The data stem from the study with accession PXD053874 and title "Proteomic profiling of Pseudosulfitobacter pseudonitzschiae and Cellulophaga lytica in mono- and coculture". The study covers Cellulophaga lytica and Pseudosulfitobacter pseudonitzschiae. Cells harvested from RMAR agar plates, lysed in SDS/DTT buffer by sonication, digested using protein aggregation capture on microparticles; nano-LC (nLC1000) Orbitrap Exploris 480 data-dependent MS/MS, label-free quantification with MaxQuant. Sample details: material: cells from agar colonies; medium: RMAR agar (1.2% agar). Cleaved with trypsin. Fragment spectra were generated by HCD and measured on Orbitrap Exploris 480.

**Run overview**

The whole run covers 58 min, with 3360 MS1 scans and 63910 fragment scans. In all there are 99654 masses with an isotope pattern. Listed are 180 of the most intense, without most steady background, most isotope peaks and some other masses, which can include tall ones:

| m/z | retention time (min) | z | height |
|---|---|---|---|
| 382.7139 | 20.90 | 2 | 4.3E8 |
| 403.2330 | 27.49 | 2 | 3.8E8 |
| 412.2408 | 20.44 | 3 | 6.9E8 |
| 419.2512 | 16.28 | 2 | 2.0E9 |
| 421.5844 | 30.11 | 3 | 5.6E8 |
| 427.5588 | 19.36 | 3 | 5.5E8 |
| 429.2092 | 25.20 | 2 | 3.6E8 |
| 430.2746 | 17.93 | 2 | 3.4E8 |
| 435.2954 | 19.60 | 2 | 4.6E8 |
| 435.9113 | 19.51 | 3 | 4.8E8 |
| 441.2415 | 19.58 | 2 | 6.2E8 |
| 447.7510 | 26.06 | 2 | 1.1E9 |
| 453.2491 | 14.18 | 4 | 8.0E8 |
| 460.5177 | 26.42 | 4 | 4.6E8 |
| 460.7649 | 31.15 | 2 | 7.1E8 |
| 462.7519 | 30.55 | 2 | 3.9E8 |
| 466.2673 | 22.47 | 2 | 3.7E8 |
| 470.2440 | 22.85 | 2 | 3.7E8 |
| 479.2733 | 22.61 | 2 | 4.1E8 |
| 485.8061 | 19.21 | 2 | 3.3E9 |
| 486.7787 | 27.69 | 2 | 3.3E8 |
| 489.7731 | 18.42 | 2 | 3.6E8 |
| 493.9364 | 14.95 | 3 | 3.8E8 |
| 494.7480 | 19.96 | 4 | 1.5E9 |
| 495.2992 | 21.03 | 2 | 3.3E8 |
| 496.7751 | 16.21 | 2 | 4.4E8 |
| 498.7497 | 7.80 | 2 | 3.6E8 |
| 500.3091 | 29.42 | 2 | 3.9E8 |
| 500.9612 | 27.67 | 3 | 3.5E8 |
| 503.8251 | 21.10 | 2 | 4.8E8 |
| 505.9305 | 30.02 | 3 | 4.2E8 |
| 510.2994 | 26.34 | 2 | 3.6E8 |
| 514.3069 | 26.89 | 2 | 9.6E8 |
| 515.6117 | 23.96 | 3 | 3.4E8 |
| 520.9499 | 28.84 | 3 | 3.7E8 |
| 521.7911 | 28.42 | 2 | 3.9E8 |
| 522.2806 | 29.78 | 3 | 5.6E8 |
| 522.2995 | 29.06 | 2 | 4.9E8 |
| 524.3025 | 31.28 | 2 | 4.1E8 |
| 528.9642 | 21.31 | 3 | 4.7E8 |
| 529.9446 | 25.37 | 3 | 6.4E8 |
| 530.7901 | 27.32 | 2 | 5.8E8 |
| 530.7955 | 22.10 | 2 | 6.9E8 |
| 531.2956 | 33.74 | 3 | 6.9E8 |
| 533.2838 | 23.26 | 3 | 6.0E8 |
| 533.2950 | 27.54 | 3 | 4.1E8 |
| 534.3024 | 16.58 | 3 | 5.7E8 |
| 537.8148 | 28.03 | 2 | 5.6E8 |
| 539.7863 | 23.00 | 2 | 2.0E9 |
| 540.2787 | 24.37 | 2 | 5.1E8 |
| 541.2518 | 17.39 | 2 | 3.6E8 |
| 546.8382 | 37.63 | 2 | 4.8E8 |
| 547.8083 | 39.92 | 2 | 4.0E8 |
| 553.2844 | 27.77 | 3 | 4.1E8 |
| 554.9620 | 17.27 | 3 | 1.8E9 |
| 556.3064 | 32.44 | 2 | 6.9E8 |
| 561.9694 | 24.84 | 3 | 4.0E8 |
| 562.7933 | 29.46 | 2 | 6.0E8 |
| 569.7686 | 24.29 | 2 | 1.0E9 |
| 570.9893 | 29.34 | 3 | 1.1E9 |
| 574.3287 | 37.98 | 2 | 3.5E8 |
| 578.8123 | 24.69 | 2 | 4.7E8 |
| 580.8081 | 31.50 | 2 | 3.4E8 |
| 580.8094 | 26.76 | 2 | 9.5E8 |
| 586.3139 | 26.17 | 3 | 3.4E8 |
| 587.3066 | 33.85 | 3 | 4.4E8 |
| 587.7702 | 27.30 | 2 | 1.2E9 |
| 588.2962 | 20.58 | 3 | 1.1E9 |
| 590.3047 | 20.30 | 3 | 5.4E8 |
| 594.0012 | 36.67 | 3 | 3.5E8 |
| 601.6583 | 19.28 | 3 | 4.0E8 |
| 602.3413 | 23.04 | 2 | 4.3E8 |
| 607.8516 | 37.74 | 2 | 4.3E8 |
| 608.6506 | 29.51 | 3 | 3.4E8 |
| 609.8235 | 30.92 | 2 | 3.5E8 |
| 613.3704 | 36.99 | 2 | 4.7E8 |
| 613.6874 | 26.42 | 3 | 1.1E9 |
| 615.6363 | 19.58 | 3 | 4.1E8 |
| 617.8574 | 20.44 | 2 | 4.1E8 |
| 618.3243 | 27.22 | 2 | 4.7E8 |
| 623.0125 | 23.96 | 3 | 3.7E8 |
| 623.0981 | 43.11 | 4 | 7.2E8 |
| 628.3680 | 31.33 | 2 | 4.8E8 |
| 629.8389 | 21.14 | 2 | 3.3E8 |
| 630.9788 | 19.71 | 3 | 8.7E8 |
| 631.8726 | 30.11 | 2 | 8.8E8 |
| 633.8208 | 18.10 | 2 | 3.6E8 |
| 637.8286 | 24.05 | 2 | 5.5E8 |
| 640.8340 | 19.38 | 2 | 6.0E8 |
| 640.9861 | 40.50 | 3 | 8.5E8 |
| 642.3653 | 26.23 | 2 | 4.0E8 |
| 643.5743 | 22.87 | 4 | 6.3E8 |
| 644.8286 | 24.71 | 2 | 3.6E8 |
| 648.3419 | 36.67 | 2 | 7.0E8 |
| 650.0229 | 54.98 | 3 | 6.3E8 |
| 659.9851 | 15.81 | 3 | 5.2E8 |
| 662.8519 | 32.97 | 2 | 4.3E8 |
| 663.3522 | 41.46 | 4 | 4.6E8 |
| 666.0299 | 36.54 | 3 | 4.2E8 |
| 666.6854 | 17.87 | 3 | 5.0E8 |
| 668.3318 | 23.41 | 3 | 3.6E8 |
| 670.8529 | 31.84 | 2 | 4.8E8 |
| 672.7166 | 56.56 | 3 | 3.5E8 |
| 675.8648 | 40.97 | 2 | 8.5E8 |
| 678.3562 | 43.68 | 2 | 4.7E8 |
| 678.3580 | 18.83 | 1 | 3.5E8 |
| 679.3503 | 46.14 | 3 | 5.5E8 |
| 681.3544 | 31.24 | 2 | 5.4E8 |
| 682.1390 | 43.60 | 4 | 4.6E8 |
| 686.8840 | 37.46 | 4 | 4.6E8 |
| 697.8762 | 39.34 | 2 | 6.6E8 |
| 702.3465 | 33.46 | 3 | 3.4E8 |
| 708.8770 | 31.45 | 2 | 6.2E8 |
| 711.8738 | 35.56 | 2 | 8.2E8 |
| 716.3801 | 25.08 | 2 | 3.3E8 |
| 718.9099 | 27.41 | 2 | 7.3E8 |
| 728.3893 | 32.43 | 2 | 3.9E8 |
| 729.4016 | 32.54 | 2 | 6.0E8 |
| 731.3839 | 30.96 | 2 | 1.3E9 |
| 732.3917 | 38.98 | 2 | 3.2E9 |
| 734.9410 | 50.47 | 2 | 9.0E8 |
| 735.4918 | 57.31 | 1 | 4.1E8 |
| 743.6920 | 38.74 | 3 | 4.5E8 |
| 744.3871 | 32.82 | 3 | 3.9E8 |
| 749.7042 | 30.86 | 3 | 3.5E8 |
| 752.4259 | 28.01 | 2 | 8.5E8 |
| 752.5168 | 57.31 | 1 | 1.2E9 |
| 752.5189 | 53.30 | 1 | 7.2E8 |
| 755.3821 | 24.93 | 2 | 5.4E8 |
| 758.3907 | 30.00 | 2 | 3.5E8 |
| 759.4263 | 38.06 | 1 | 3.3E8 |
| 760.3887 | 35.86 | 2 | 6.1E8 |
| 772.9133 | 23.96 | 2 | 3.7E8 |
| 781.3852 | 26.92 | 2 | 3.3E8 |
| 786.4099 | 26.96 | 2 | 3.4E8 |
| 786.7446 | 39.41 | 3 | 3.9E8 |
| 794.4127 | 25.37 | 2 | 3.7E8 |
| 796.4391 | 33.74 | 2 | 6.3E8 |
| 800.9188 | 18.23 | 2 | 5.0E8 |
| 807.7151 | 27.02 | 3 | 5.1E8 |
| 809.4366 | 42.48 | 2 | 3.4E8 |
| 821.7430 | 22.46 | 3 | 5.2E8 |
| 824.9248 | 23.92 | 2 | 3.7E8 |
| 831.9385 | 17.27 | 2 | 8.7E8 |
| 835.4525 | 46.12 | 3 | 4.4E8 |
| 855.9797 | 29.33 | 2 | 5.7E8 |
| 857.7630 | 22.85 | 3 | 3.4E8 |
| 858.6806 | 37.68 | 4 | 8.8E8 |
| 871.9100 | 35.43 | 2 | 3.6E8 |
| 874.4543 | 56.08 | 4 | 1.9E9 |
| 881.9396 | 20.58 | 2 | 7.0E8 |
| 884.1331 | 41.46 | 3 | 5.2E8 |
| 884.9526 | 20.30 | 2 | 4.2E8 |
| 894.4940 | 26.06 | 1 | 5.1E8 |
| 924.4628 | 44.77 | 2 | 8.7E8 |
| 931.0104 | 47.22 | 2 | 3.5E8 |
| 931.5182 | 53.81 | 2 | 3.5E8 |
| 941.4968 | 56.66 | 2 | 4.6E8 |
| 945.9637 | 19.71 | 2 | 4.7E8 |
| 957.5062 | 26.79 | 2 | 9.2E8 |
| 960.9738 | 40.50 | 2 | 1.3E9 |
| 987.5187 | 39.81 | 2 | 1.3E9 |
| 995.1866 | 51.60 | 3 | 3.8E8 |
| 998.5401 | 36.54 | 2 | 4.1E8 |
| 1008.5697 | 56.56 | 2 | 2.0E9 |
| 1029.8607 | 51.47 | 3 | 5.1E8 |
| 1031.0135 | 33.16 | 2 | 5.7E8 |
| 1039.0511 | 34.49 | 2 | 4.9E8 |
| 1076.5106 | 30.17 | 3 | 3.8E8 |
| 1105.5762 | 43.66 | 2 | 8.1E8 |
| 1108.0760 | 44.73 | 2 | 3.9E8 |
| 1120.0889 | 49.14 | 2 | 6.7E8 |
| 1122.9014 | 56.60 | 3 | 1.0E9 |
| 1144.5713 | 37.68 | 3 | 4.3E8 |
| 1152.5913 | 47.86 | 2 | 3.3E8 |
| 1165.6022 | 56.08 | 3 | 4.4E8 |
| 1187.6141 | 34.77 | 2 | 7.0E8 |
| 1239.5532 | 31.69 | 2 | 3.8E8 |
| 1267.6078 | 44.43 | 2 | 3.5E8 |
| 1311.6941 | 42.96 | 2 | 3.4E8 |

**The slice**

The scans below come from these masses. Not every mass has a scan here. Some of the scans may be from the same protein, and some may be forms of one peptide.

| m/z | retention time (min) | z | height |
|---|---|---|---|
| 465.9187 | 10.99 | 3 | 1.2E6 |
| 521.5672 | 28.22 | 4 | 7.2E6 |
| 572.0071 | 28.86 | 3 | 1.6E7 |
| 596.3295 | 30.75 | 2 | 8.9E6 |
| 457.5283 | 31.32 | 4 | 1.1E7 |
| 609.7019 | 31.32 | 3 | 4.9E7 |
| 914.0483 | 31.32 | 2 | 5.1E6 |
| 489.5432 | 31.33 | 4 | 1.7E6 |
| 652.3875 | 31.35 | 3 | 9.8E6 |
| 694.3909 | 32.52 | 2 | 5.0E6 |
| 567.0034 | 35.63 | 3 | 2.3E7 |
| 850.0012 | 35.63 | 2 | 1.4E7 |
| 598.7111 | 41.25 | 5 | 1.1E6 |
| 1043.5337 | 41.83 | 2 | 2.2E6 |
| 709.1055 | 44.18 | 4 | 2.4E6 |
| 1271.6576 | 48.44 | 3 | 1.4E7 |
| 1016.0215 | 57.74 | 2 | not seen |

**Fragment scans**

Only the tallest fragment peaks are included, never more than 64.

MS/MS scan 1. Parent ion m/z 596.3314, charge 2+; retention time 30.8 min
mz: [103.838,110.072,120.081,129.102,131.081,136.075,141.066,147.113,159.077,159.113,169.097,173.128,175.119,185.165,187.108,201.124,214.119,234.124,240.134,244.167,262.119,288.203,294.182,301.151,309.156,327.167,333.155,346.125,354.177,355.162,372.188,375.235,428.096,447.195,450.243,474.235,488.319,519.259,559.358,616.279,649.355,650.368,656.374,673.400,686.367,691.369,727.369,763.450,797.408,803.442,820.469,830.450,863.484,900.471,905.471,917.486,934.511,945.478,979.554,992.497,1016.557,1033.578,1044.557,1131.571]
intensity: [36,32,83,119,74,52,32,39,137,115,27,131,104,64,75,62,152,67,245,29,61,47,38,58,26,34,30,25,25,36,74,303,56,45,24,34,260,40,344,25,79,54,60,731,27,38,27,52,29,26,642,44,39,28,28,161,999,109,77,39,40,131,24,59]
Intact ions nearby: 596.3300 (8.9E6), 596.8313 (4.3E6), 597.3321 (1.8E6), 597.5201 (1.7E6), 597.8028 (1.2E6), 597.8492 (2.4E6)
Assignments: y8 (934.511), y6 (673.400), y7 (820.469), y5 (559.358), y3 (375.235), y4 (488.319), b3-18 (240.134), y8-17 (917.486), internal VN (214.119), b2 (159.077), internal IS-28 (173.128), y9 (1033.578), internal SV-28 (159.113), y1 (175.119), imm(F) (120.081), internal SV (187.108), b4 (372.188), a2 (131.081), internal NF-28 (234.124), internal IS (201.124), internal NF (262.119), y6-17 (656.374), internal SVN (301.151), y2 (288.203), b5 (519.259), y9-17 (1016.557), b4-17 (355.162), b2-18 (141.066), internal FNA (333.155), internal SV-18 (169.097), y7-17 (803.442), b6-17 (616.279), b4-18 (354.177)
Interpretation: ASVNFNAISLR, probability 99%
From: UDP-glucose 4-epimerase (Celly_2357, F0RGX1)

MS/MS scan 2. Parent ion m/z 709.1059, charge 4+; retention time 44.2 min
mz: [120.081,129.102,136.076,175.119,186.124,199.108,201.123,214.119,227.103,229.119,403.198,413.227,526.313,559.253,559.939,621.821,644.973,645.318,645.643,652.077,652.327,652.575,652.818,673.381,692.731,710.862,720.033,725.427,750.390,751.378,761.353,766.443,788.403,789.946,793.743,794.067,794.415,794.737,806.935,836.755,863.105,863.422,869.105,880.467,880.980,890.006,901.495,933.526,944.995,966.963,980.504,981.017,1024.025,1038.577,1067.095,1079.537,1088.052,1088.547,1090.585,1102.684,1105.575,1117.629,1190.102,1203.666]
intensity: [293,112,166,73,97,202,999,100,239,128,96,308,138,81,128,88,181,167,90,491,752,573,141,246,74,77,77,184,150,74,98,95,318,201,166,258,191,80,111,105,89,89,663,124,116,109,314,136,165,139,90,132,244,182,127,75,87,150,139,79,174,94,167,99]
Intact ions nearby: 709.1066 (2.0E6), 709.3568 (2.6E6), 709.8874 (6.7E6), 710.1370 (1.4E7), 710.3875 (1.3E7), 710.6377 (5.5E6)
Assignments: a2 (201.123), y22^4+ isotope (652.327), y22^3+ (869.105), y22^4+ 2nd isotope (652.575), y22^4+ (652.077), y6 (788.403), y7 (901.495), y3 (413.227), imm(F) (120.081), y5 (673.381), y17^2+ (1024.025), internal PE (227.103), internal PE-28 (199.108), b17^3+ (644.973), y9 (1105.575), y20^2+ (1190.102), y20^3+ (793.743), y15^2+ (944.995), y9-17 (1088.547), y12^2+ (750.390), b17^2+ (966.963), y4 (526.313), b2 (229.119), y14^2+ (880.467), y13^2+ (806.935), y21^3+ (836.755), y16^2+ (980.504), y10^2+ (621.821), y18^2+ (1088.052), internal PEGFQ (559.253), y18-17^2+ (1079.537), y1 (175.119)
Interpretation: DLPEGFQSAEFLKEHGFLDFITHR, probability 99%
From: Acetyl-coenzyme A carboxylase carboxyl transferase subunit beta (accD, F0RB84)

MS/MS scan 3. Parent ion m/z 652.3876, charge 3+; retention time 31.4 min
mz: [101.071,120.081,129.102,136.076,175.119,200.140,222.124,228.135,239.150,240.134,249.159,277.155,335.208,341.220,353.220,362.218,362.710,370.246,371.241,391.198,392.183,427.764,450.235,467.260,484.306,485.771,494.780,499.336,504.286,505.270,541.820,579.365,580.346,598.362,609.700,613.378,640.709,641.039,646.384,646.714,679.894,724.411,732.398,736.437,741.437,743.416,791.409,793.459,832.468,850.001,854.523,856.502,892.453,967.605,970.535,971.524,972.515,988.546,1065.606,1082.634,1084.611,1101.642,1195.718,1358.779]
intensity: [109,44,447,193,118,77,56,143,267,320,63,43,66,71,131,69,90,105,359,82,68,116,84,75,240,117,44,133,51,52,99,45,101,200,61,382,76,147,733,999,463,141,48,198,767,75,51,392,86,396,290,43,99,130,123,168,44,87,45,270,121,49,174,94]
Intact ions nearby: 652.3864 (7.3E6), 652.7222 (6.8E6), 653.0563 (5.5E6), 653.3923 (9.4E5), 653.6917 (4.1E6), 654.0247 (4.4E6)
Assignments: p-17^3+ (646.714), y6 (741.437), p-18^3+ (646.384), y11^2+ (679.894), y14^2+ (850.001), y13^2+ (793.459), y5 (613.378), y3 (371.241), b2-17 (240.134), y7 (854.523), y9 (1082.634), b2-18 (239.150), y8^2+ (484.306), y10^2+ (598.362), y12^2+ (736.437), imm(Y) (136.076), y10 (1195.718), b8-17 (971.524), internal IN (228.135), y6-17 (724.411), y4 (499.336), b3-17 (353.220), y8 (967.605), b8-18 (970.535), b9-17 (1084.611), y1 (175.119), b8-18^2+ (485.771), y7^2+ (427.764), a1 (101.071), b3 (370.246), b5-17 (580.346), y9^2+ (541.820), y11 (1358.779), y6-17^2+ (362.710), b8 (988.546), internal NLY (391.198), internal IN-28 (200.140), b4-17 (467.260), b6-17 (743.416), internal INL (341.220), internal YLD (392.183), internal LY-28 (249.159), y15^3+ (609.700), internal LYLD (505.270), internal INLY (504.286), b9 (1101.642), b5-18 (579.365), y9-17 (1065.606), b8^2+ (494.780), b2-18^2+ (120.081), b7-17 (856.502), internal LY (277.155)
Interpretation: QKINLYLDLIQNKPVR, probability 99%
From: Acetyl-coenzyme A carboxylase carboxyl transferase subunit beta (accD, F0RB84)

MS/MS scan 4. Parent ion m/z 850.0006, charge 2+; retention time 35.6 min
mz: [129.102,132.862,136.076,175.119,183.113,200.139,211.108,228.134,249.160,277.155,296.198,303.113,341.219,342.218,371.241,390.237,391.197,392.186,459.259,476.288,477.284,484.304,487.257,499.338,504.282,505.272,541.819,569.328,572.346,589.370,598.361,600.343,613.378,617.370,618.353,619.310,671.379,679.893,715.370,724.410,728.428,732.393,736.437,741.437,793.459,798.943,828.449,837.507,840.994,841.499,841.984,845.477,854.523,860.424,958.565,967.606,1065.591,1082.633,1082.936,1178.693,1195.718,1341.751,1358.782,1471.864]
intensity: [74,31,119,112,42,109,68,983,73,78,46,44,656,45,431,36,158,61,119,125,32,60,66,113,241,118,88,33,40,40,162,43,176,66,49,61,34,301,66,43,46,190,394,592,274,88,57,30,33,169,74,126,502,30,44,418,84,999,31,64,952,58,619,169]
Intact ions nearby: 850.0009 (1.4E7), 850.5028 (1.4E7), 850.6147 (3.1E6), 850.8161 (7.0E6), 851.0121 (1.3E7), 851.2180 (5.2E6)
Against scan 3, the neutral mass is about 256.15 Da lighter. Shared peaks include scan 3's y9, y9^2+, y10, y10^2+, y11, y11^2+, y12^2+ and y13^2+. Shifted by that mass: scan 3's b8 to 732.393 (b6 here), b9 to 845.477 (b7 here).
Assignments: y9 (1082.633), b2 (228.134), y10 (1195.718), b3 (341.219), y11 (1358.782), y6 (741.437), y7 (854.523), y3 (371.241), y8 (967.606), y12^2+ (736.437), y11^2+ (679.893), y13^2+ (793.459), b4 (504.282), b6 (732.393), y5 (613.378), y12 (1471.864), y10^2+ (598.361), internal NLY (391.197), b7 (845.477), a4 (476.288), imm(Y) (136.076), y4 (499.338), y1 (175.119), a2 (200.139), y9^2+ (541.819), internal LY (277.155), internal LY-28 (249.160), b2-17 (211.108), b4-17 (487.257), b6-17 (715.370), b5 (617.370), y10-17 (1178.693), y8^2+ (484.304), y11-17 (1341.751), b7-17 (828.449), b8 (958.565), y6-17 (724.410), b5-17 (600.343), a5 (589.370), internal LYL (390.237), y11-17^2+ (671.379), p-18^2+ (840.994)
Interpretation: INLYLDLIQNKPVR, probability 99%
From: Acetyl-coenzyme A carboxylase carboxyl transferase subunit beta (accD, F0RB84)

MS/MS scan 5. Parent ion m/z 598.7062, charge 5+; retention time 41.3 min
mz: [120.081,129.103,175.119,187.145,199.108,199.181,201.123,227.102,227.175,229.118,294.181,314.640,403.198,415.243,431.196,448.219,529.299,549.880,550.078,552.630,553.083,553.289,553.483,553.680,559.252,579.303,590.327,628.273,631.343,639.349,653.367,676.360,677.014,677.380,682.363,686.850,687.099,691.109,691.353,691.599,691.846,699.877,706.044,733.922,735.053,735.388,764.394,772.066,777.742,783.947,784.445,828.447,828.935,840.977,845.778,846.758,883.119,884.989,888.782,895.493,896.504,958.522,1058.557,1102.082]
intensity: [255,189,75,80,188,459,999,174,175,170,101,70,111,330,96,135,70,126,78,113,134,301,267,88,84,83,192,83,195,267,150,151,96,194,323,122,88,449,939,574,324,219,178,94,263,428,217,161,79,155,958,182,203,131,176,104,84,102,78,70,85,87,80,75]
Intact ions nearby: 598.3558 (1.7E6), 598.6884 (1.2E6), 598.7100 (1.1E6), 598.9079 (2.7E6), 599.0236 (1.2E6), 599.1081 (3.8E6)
Against scan 2, this peptide measures about 156.10 Da heavier. Shared peaks include that scan's b2 and y1. Moved by the same mass, divided by the ion's charge: scan 2's y10^2+ to 699.877 (y11^2+ here), y12^2+ to 828.447 (y13^2+ here), y13^2+ to 884.989 (y14^2+ here), y14^2+ to 958.522 (y15^2+ here), y16^2+ to 1058.557 (y17^2+ here).
Assignments: a2 (201.123), y11-17^2+ (691.353), y18^3+ isotope (735.388), y6^2+ (415.243), y16^3+ (682.363), y23^5+ isotope (553.289), y15^3+ (639.349), y18^3+ (735.053), imm(F) (120.081), y11^2+ (699.877), y12^2+ (764.394), y10^2+ (631.343), y14^3+ (590.327), internal PE-28 (199.108), y13^2+ (828.447), y17^3+ (706.044), y21^3+ (845.778), internal PE (227.102), b2 (229.118), y23^5+ (553.083), y13^3+ (552.630), y14^2+ (884.989), internal PEGF (431.196), y15^2+ (958.522), internal PEGFQ (559.252), y17^2+ (1058.557), y19^3+ (777.742), y22^3+ (888.782), y18^2+ (1102.082), y1 (175.119), y8^2+ (529.299)
Interpretation: DLPEGFQSAEFLKEHGFLDFITHRR, probability 99%
From: Acetyl-coenzyme A carboxylase carboxyl transferase subunit beta (accD, F0RB84)

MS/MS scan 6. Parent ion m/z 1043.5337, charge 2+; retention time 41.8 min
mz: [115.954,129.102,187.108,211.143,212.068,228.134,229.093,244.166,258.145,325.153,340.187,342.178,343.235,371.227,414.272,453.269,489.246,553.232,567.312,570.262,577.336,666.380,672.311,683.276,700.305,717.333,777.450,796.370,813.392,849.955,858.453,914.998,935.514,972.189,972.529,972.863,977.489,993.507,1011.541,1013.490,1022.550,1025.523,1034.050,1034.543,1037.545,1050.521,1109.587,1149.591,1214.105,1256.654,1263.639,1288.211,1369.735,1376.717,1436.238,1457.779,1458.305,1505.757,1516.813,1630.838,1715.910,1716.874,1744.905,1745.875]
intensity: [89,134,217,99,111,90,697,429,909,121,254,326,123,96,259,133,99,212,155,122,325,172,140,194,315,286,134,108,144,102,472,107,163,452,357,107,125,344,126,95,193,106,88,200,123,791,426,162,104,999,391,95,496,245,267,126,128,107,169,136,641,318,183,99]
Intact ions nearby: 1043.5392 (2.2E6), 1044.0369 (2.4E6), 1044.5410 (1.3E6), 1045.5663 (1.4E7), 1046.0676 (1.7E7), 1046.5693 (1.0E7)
Assignments: y12 (1256.654), b2 (229.093), y13 (1369.735), y2 (244.166), y11 (1109.587), b3 (342.178), y5 (577.336), b6-17 (700.305), b6 (717.333), y4 (414.272), b5-17 (553.232), p-18^2+ (1034.543), y10 (1022.550), y16 (1744.905), y14 (1516.813), y9 (935.514), b7-17 (813.392), y15 (1630.838), y7 (777.450), y1-18 (129.102), b8 (977.489), b5 (570.262), b3-17 (325.153), b2-17 (212.068), internal INNF (489.246), internal LP (211.143), internal NI (228.134)
Interpretation: NNINNFIFSSSATVYGLPK, probability 99%
From: UDP-glucose 4-epimerase (Celly_2357, F0RGX1)
Another precursor seems to contribute: SVAIPLEINVGPEFVTGSTR/2 at m/z 1043.56, with b2 (187.108), b3 (258.145), b4 (371.227), y9 (993.507), y10 (1050.521), y11 (1149.591), y12 (1263.639), y13 (1376.717), y14 (1505.757)

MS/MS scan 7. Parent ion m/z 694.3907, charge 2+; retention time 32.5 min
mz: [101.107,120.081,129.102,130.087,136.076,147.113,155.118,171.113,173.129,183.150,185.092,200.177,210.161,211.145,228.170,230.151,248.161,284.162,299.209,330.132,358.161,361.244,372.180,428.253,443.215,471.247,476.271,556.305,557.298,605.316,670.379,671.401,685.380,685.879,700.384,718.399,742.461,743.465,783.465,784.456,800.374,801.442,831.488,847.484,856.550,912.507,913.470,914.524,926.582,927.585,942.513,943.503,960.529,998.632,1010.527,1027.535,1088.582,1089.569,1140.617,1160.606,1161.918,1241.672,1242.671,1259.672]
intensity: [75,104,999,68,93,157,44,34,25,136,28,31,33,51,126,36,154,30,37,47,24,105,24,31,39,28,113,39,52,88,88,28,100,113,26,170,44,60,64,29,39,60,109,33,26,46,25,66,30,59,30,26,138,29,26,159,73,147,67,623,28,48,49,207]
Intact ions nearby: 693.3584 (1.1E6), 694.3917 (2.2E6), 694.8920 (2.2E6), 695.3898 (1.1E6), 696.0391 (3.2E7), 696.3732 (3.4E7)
Assignments: y1-18 (129.102), y10 (1160.606), y11 (1259.672), y6 (718.399), b9 (1027.535), y1 (147.113), y2 (248.161), y9 (1089.569), y8 (960.529), b2 (228.170), p-17^2+ (685.879), y4 (476.271), y7 (831.488), y3 (361.244), p-18^2+ (685.380), y5 (605.316), b6 (670.379), a1 (101.107), y1-17 (130.087), b10 (1140.617), b7 (783.465), b5 (557.298), b2-17 (211.145), b11 isotope (1242.671), b11 (1241.672), internal AEE (330.132), b8 (912.507), internal AEEI (443.215), b3 (299.209), y2-18 (230.151), internal VA (171.113), b2-18 (210.161), a2 (200.177), b4 (428.253), y8-18 (942.513), internal ILED (471.247), y8-17 (943.503), y6-18 (700.384), internal EEI (372.180), internal LED (358.161)
Interpretation: KVAEEILEDLTK, probability 99%
From: UDP-glucose 4-epimerase (Celly_2357, F0RGX1)

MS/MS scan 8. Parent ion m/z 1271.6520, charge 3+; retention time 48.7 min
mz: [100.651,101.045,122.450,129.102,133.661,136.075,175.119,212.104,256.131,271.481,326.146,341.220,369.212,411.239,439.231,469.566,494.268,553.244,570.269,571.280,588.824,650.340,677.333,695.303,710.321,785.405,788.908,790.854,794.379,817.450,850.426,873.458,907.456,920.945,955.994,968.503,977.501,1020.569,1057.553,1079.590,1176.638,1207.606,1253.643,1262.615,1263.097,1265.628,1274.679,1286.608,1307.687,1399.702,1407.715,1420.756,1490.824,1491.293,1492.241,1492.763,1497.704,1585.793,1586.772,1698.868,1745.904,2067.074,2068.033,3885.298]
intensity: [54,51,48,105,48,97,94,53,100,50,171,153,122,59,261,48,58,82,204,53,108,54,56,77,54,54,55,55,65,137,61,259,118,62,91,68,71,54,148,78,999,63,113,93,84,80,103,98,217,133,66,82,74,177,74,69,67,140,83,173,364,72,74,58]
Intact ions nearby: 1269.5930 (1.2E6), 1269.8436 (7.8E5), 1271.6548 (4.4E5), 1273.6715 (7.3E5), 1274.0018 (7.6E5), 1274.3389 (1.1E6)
Assignments: y11 (1176.638), y16 (1745.904), internal IPNN (439.231), y16^2+ (873.458), y12 (1307.687), internal PNNLM (570.269), b16 (1698.868), internal PNN (326.146), internal GLIG (341.220), y20^2+ (1057.553), b15 (1585.793), y8 (817.450), b13 (1399.702), internal LPTG (369.212), y11^2+ (588.824), internal PTG (256.131), b12 (1286.608), imm(Y) (136.075), y1 (175.119), y13 (1420.756), p-17^3+ (1265.628), y10 (1079.590), b20 (2067.074), b19^2+ (977.501), internal NP (212.104)
Interpretation: YFNPIGAHESGLIGELPTGIPNNLMPYVTQTAAGIR picked at isotope +1, probability 85%; else anything else, probability 15%
From: UDP-glucose 4-epimerase (Celly_2357, F0RGX1)

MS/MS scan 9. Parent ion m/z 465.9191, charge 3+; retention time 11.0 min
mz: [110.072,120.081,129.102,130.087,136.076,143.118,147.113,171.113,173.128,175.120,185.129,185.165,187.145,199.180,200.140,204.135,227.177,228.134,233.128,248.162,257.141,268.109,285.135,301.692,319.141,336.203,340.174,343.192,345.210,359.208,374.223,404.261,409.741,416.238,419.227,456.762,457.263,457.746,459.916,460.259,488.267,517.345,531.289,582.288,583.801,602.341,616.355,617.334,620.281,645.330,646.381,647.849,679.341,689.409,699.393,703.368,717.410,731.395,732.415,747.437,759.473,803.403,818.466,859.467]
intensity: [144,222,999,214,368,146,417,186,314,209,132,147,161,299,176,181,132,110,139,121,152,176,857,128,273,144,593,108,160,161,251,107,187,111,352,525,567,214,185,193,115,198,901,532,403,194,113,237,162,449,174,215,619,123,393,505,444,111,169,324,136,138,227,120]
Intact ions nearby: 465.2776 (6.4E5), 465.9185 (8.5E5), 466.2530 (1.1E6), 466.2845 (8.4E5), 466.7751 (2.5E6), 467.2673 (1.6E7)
Assignments: y1-18 (129.102), y6 (679.341), y6^2+ (340.174), y5 (582.288), b6 (717.410), y1 (147.113), y10^2+ (583.801), b6-18 (699.393), imm(Y) (136.076), y4 (419.227), imm(F) (120.081), y11^2+ (647.849), y1-17 (130.087), p-18^3+ (459.916), b6^2+ (359.208), a6 (689.409), y2 (248.162)
Interpretation: TKRPFSPYGNTK, probability 99%
From: UDP-glucose 4-epimerase (Celly_2357, F0RGX1)

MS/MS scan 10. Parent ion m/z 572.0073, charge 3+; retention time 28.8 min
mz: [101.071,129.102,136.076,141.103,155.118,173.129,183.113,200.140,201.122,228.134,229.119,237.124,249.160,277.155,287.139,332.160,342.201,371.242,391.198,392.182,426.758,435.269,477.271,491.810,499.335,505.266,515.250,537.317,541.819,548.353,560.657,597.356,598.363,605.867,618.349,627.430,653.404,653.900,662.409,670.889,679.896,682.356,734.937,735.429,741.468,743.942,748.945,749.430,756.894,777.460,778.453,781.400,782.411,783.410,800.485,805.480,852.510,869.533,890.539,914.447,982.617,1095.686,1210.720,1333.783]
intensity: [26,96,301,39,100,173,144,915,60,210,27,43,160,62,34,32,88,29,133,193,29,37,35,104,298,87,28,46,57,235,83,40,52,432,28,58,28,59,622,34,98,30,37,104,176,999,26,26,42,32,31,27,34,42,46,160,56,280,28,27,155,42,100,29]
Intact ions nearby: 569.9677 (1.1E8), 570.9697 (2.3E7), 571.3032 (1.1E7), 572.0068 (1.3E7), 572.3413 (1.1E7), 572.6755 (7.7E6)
Assignments: y12^2+ (743.942), a2 (200.140), y11^2+ (662.409), y10^2+ (605.867), imm(Y) (136.076), y4 (499.335), y7 (869.533), y9^2+ (548.353), b2 (228.134), internal YLD (392.182), y6 (741.468), internal LY-28 (249.160), y8 (982.617), b3 (391.198), y12-17^2+ (735.429), y8^2+ (491.810), y10 (1210.720), y1-18 (129.102), internal LDL (342.201), internal LYLD (505.266), internal LY (277.155), internal LD-28 (201.122), y11-17^2+ (653.900), y5 (627.430), y7-17 (852.510), y13^2+ (800.485), y10-17^2+ (597.356), y12-18^2+ (734.937), y7^2+ (435.269), y6^2+ (371.242), y7-17^2+ (426.758), y11-18^2+ (653.404), internal LD (229.119), imm(Q) (101.071)
Interpretation: NLYLDLIQNKPVRK, probability 99%
From: Acetyl-coenzyme A carboxylase carboxyl transferase subunit beta (accD, F0RB84)

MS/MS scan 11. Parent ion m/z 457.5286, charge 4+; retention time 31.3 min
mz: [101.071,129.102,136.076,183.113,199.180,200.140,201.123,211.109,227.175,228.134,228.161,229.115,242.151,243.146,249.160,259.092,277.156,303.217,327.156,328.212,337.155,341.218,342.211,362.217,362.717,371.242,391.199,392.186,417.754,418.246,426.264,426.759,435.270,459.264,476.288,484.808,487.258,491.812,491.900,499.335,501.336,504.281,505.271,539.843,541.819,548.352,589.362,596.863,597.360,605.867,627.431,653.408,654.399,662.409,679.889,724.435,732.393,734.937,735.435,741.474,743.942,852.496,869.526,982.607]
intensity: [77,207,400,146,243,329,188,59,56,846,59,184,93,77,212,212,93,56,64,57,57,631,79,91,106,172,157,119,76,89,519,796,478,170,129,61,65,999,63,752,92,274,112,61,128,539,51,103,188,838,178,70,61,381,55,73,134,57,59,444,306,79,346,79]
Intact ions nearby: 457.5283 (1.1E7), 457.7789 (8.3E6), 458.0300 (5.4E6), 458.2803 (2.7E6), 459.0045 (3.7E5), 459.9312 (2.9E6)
Relative to scan 10, this peptide measures about 113.09 Da heavier. Recurring here: scan 10's y7, y7^2+, y8, y8^2+, y9^2+, y10^2+, y11^2+ and y12^2+. Shifted by that mass: that scan's b2 to 341.218 (b3 here), b3 to 504.281 (b4 here).
Assignments: y8^2+ (491.812), b2 (228.134), y10^2+ (605.867), y7-17^2+ (426.759), y4 (499.335), b3 (341.218), y9^2+ (548.352), y7^2+ (435.270), y6 (741.474), imm(Y) (136.076), y11^2+ (662.409), y7 (869.526), a2 (200.140), y12^2+ (743.942), b4 (504.281), internal LI-28 (199.180), internal LY-28 (249.160), y1-18 (129.102), y10-17^2+ (597.360), y5 (627.431), y6^2+ (371.242), internal NLY (391.199), b6 (732.393), a4 (476.288), y10-18^2+ (596.863), internal LY (277.156), internal IQ (242.151), y8 (982.607), imm(Q) (101.071), internal NK (243.146), y11-18^2+ (653.408), b4-17 (487.258), y9-17^2+ (539.843), b2-17 (211.109), y12-18^2+ isotope (735.435), y8^3+ (328.212), y12-18^2+ (734.937), y2 (303.217), internal LI (227.175)
Interpretation: INLYLDLIQNKPVRK, probability 99%
From: Acetyl-coenzyme A carboxylase carboxyl transferase subunit beta (accD, F0RB84)

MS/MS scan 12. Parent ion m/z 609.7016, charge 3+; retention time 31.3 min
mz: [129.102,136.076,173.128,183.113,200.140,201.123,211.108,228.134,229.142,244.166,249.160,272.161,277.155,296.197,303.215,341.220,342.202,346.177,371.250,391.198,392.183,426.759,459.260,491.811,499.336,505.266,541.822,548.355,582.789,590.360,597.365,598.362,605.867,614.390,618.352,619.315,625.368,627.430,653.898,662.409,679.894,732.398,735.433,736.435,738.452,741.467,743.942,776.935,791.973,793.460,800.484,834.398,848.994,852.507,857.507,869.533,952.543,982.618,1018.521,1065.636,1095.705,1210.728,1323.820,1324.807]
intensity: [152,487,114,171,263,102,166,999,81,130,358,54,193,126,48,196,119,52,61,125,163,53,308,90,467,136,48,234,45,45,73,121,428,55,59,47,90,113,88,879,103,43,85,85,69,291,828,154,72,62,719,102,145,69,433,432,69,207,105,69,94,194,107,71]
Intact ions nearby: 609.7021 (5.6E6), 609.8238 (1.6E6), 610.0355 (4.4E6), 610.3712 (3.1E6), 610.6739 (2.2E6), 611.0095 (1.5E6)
The same neutral mass as scan 11, in a different charge state and at about the same time. The peaks in common include scan 11's y6, y7, y8, y8^2+, y9^2+, y10^2+, y11^2+ and y12^2+.
Assignments: b2 (228.134), y11^2+ (662.409), y12^2+ (743.942), y13^2+ (800.484), imm(Y) (136.076), y4 (499.336), y14^2+ (857.507), y7 (869.533), y10^2+ (605.867), internal LY-28 (249.160), y6 (741.467), a2 (200.140), y9^2+ (548.355), y8 (982.618), b3 (341.220), y10 (1210.728), internal LY (277.155), b2-17 (211.108), internal YLD (392.183), y1-18 (129.102), y14-17^2+ (848.994), internal LYLD (505.266), internal NLY (391.198), internal LDL (342.202), y5 (627.430), y11 (1323.820), y9 (1095.705), y8^2+ (491.811), y11-17^2+ (653.898), y12-17^2+ (735.433), y13-17^2+ (791.973), y7-17 (852.507), y7-17^2+ (426.759), y2 (303.215), b6 (732.398)
Interpretation: INLYLDLIQNKPVRK, probability 99%
From: Acetyl-coenzyme A carboxylase carboxyl transferase subunit beta (accD, F0RB84)

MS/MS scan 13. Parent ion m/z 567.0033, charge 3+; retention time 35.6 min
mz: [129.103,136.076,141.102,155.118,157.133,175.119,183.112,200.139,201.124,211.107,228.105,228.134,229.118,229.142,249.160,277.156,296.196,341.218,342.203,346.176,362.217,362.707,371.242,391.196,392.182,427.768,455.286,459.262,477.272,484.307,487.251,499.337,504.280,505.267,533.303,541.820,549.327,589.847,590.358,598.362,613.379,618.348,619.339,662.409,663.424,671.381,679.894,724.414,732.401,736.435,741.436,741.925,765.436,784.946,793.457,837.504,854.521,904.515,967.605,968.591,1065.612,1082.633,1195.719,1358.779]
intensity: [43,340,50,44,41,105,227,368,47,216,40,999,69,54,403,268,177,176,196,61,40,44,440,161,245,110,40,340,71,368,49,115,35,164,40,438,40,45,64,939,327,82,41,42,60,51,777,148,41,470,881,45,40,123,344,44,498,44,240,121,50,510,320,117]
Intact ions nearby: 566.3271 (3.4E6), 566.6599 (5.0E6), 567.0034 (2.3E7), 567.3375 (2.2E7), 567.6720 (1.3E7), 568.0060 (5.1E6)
Same neutral mass as scan 4, at another charge and at about the same time. The peaks in common include scan 4's y9, y9^2+, y10, y10^2+, y11, y11^2+, y12^2+ and y13^2+.
Assignments: b2 (228.134), y10^2+ (598.362), y6 (741.436), y11^2+ (679.894), y9 (1082.633), y7 (854.521), y12^2+ (736.435), y3 (371.242), y9^2+ (541.820), internal LY-28 (249.160), a2 (200.139), y8^2+ (484.307), y13^2+ (793.457), imm(Y) (136.076), y5 (613.379), y10 (1195.719), internal LY (277.156), internal YLD (392.182), y8 (967.605), b2-17 (211.107), internal LDL (342.203), b3 (341.218), internal LYLD (505.267), internal NLY (391.196), y6-17 (724.414), y13-17^2+ (784.946), y11 (1358.779), y4 (499.337), y7^2+ (427.768), y1 (175.119), internal LD (229.118), y11-17^2+ (671.381), y9-17 (1065.612), b4-17 (487.251), internal LD-28 (201.124), y10-17^2+ (589.847), y6-17^2+ (362.707), internal LDLI (455.286), y9-17^2+ (533.303), b4 (504.280)
Interpretation: INLYLDLIQNKPVR, probability 99%
From: Acetyl-coenzyme A carboxylase carboxyl transferase subunit beta (accD, F0RB84)

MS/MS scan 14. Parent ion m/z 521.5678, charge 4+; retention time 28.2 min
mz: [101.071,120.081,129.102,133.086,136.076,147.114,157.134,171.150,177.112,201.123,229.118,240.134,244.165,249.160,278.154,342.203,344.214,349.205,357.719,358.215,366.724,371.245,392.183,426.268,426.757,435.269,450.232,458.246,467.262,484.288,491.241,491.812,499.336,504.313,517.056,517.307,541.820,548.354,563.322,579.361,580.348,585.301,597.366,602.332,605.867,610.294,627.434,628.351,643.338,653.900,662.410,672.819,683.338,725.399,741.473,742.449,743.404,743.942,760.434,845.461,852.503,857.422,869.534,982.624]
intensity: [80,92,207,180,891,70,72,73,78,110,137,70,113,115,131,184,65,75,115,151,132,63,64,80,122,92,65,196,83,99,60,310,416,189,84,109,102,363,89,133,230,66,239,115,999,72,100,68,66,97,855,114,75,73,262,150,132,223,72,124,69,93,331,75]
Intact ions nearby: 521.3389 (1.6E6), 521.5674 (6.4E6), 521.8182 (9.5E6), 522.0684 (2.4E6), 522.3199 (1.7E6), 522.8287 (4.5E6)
Compared with scan 3, this peptide measures about 128.10 Da heavier. Shifted by that mass: scan 3's y3 to 499.336 (y4 here), y4 to 627.434 (y5 here), y5 to 741.473 (y6 here), y6 to 869.534 (y7 here), y7 to 982.624 (y8 here).
Assignments: y10^2+ (605.867), imm(Y) (136.076), y11^2+ (662.410), y4 (499.336), y9^2+ (548.354), y7 (869.534), y8^2+ (491.812), y6 (741.473), b5 (597.366), b5-17 (580.348), y12^2+ (743.942), y1-18 (129.102), internal LDL (342.203), internal LD (229.118), b5-18 (579.361), b6-17 (743.404), y7-17^2+ (426.757), internal LD-28 (201.123), p-17^4+ (517.307), y5 (627.434), b4 (484.288), y11-17^2+ (653.900), b2-18^2+ (120.081), y7^2+ (435.269), b4-17 (467.262), a1 (101.071), b3-17^2+ (177.112), y8 (982.624), b6 (760.434), y1 (147.114), b2-17 (240.134), y7-17 (852.503), internal YLD (392.183), y6^2+ (371.245)
Interpretation: QKINLYLDLIQNKPVRK, probability 99%
From: Acetyl-coenzyme A carboxylase carboxyl transferase subunit beta (accD, F0RB84)

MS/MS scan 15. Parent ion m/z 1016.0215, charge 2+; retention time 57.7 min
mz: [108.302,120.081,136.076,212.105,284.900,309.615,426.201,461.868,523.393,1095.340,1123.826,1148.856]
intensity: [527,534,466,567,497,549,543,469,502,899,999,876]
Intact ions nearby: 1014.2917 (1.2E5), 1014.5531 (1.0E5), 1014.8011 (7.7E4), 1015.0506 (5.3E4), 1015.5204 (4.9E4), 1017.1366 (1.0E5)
Assignments: -
Interpretation: unknown

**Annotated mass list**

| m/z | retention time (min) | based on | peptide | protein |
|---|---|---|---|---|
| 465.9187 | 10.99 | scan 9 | TKRPFSPYGNTK | UDP-glucose 4-epimerase (F0RGX1) |
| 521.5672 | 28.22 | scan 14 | QKINLYLDLIQNKPVRK | accD |
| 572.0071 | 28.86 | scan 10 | NLYLDLIQNKPVRK | accD |
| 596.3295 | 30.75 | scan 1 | ASVNFNAISLR | UDP-glucose 4-epimerase (F0RGX1) |
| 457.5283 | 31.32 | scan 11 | INLYLDLIQNKPVRK | accD |
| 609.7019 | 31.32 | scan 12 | INLYLDLIQNKPVRK | accD |
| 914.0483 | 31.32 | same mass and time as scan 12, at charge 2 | INLYLDLIQNKPVRK | accD |
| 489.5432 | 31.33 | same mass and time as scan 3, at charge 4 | QKINLYLDLIQNKPVR | accD |
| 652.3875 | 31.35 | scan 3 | QKINLYLDLIQNKPVR | accD |
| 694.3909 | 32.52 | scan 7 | KVAEEILEDLTK | UDP-glucose 4-epimerase (F0RGX1) |
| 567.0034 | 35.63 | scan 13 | INLYLDLIQNKPVR | accD |
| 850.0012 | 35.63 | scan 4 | INLYLDLIQNKPVR | accD |
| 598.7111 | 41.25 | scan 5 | DLPEGFQSAEFLKEHGFLDFITHRR | accD |
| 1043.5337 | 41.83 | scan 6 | NNINNFIFSSSATVYGLPK | UDP-glucose 4-epimerase (F0RGX1) |
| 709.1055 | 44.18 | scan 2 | DLPEGFQSAEFLKEHGFLDFITHR | accD |
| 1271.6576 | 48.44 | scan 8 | YFNPIGAHESGLIGELPTGIPNNLMPYVTQTAAGIR picked at isotope +1 | UDP-glucose 4-epimerase (F0RGX1) |
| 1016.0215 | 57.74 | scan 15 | no label | - |

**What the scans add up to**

- Scans 1, 6, 7, 8 and 9: 5 peptides of UDP-glucose 4-epimerase (Celly_2357, F0RGX1). These scans cover residues 118-136 and 146-216 of its 344 residues.
- Scans 2, 3, 4, 5, 10, 11, 12, 13 and 14: 7 peptides of Acetyl-coenzyme A carboxylase carboxyl transferase subunit beta (accD, F0RB84). These scans cover residues 242-266 and 270-286 of its 292 residues.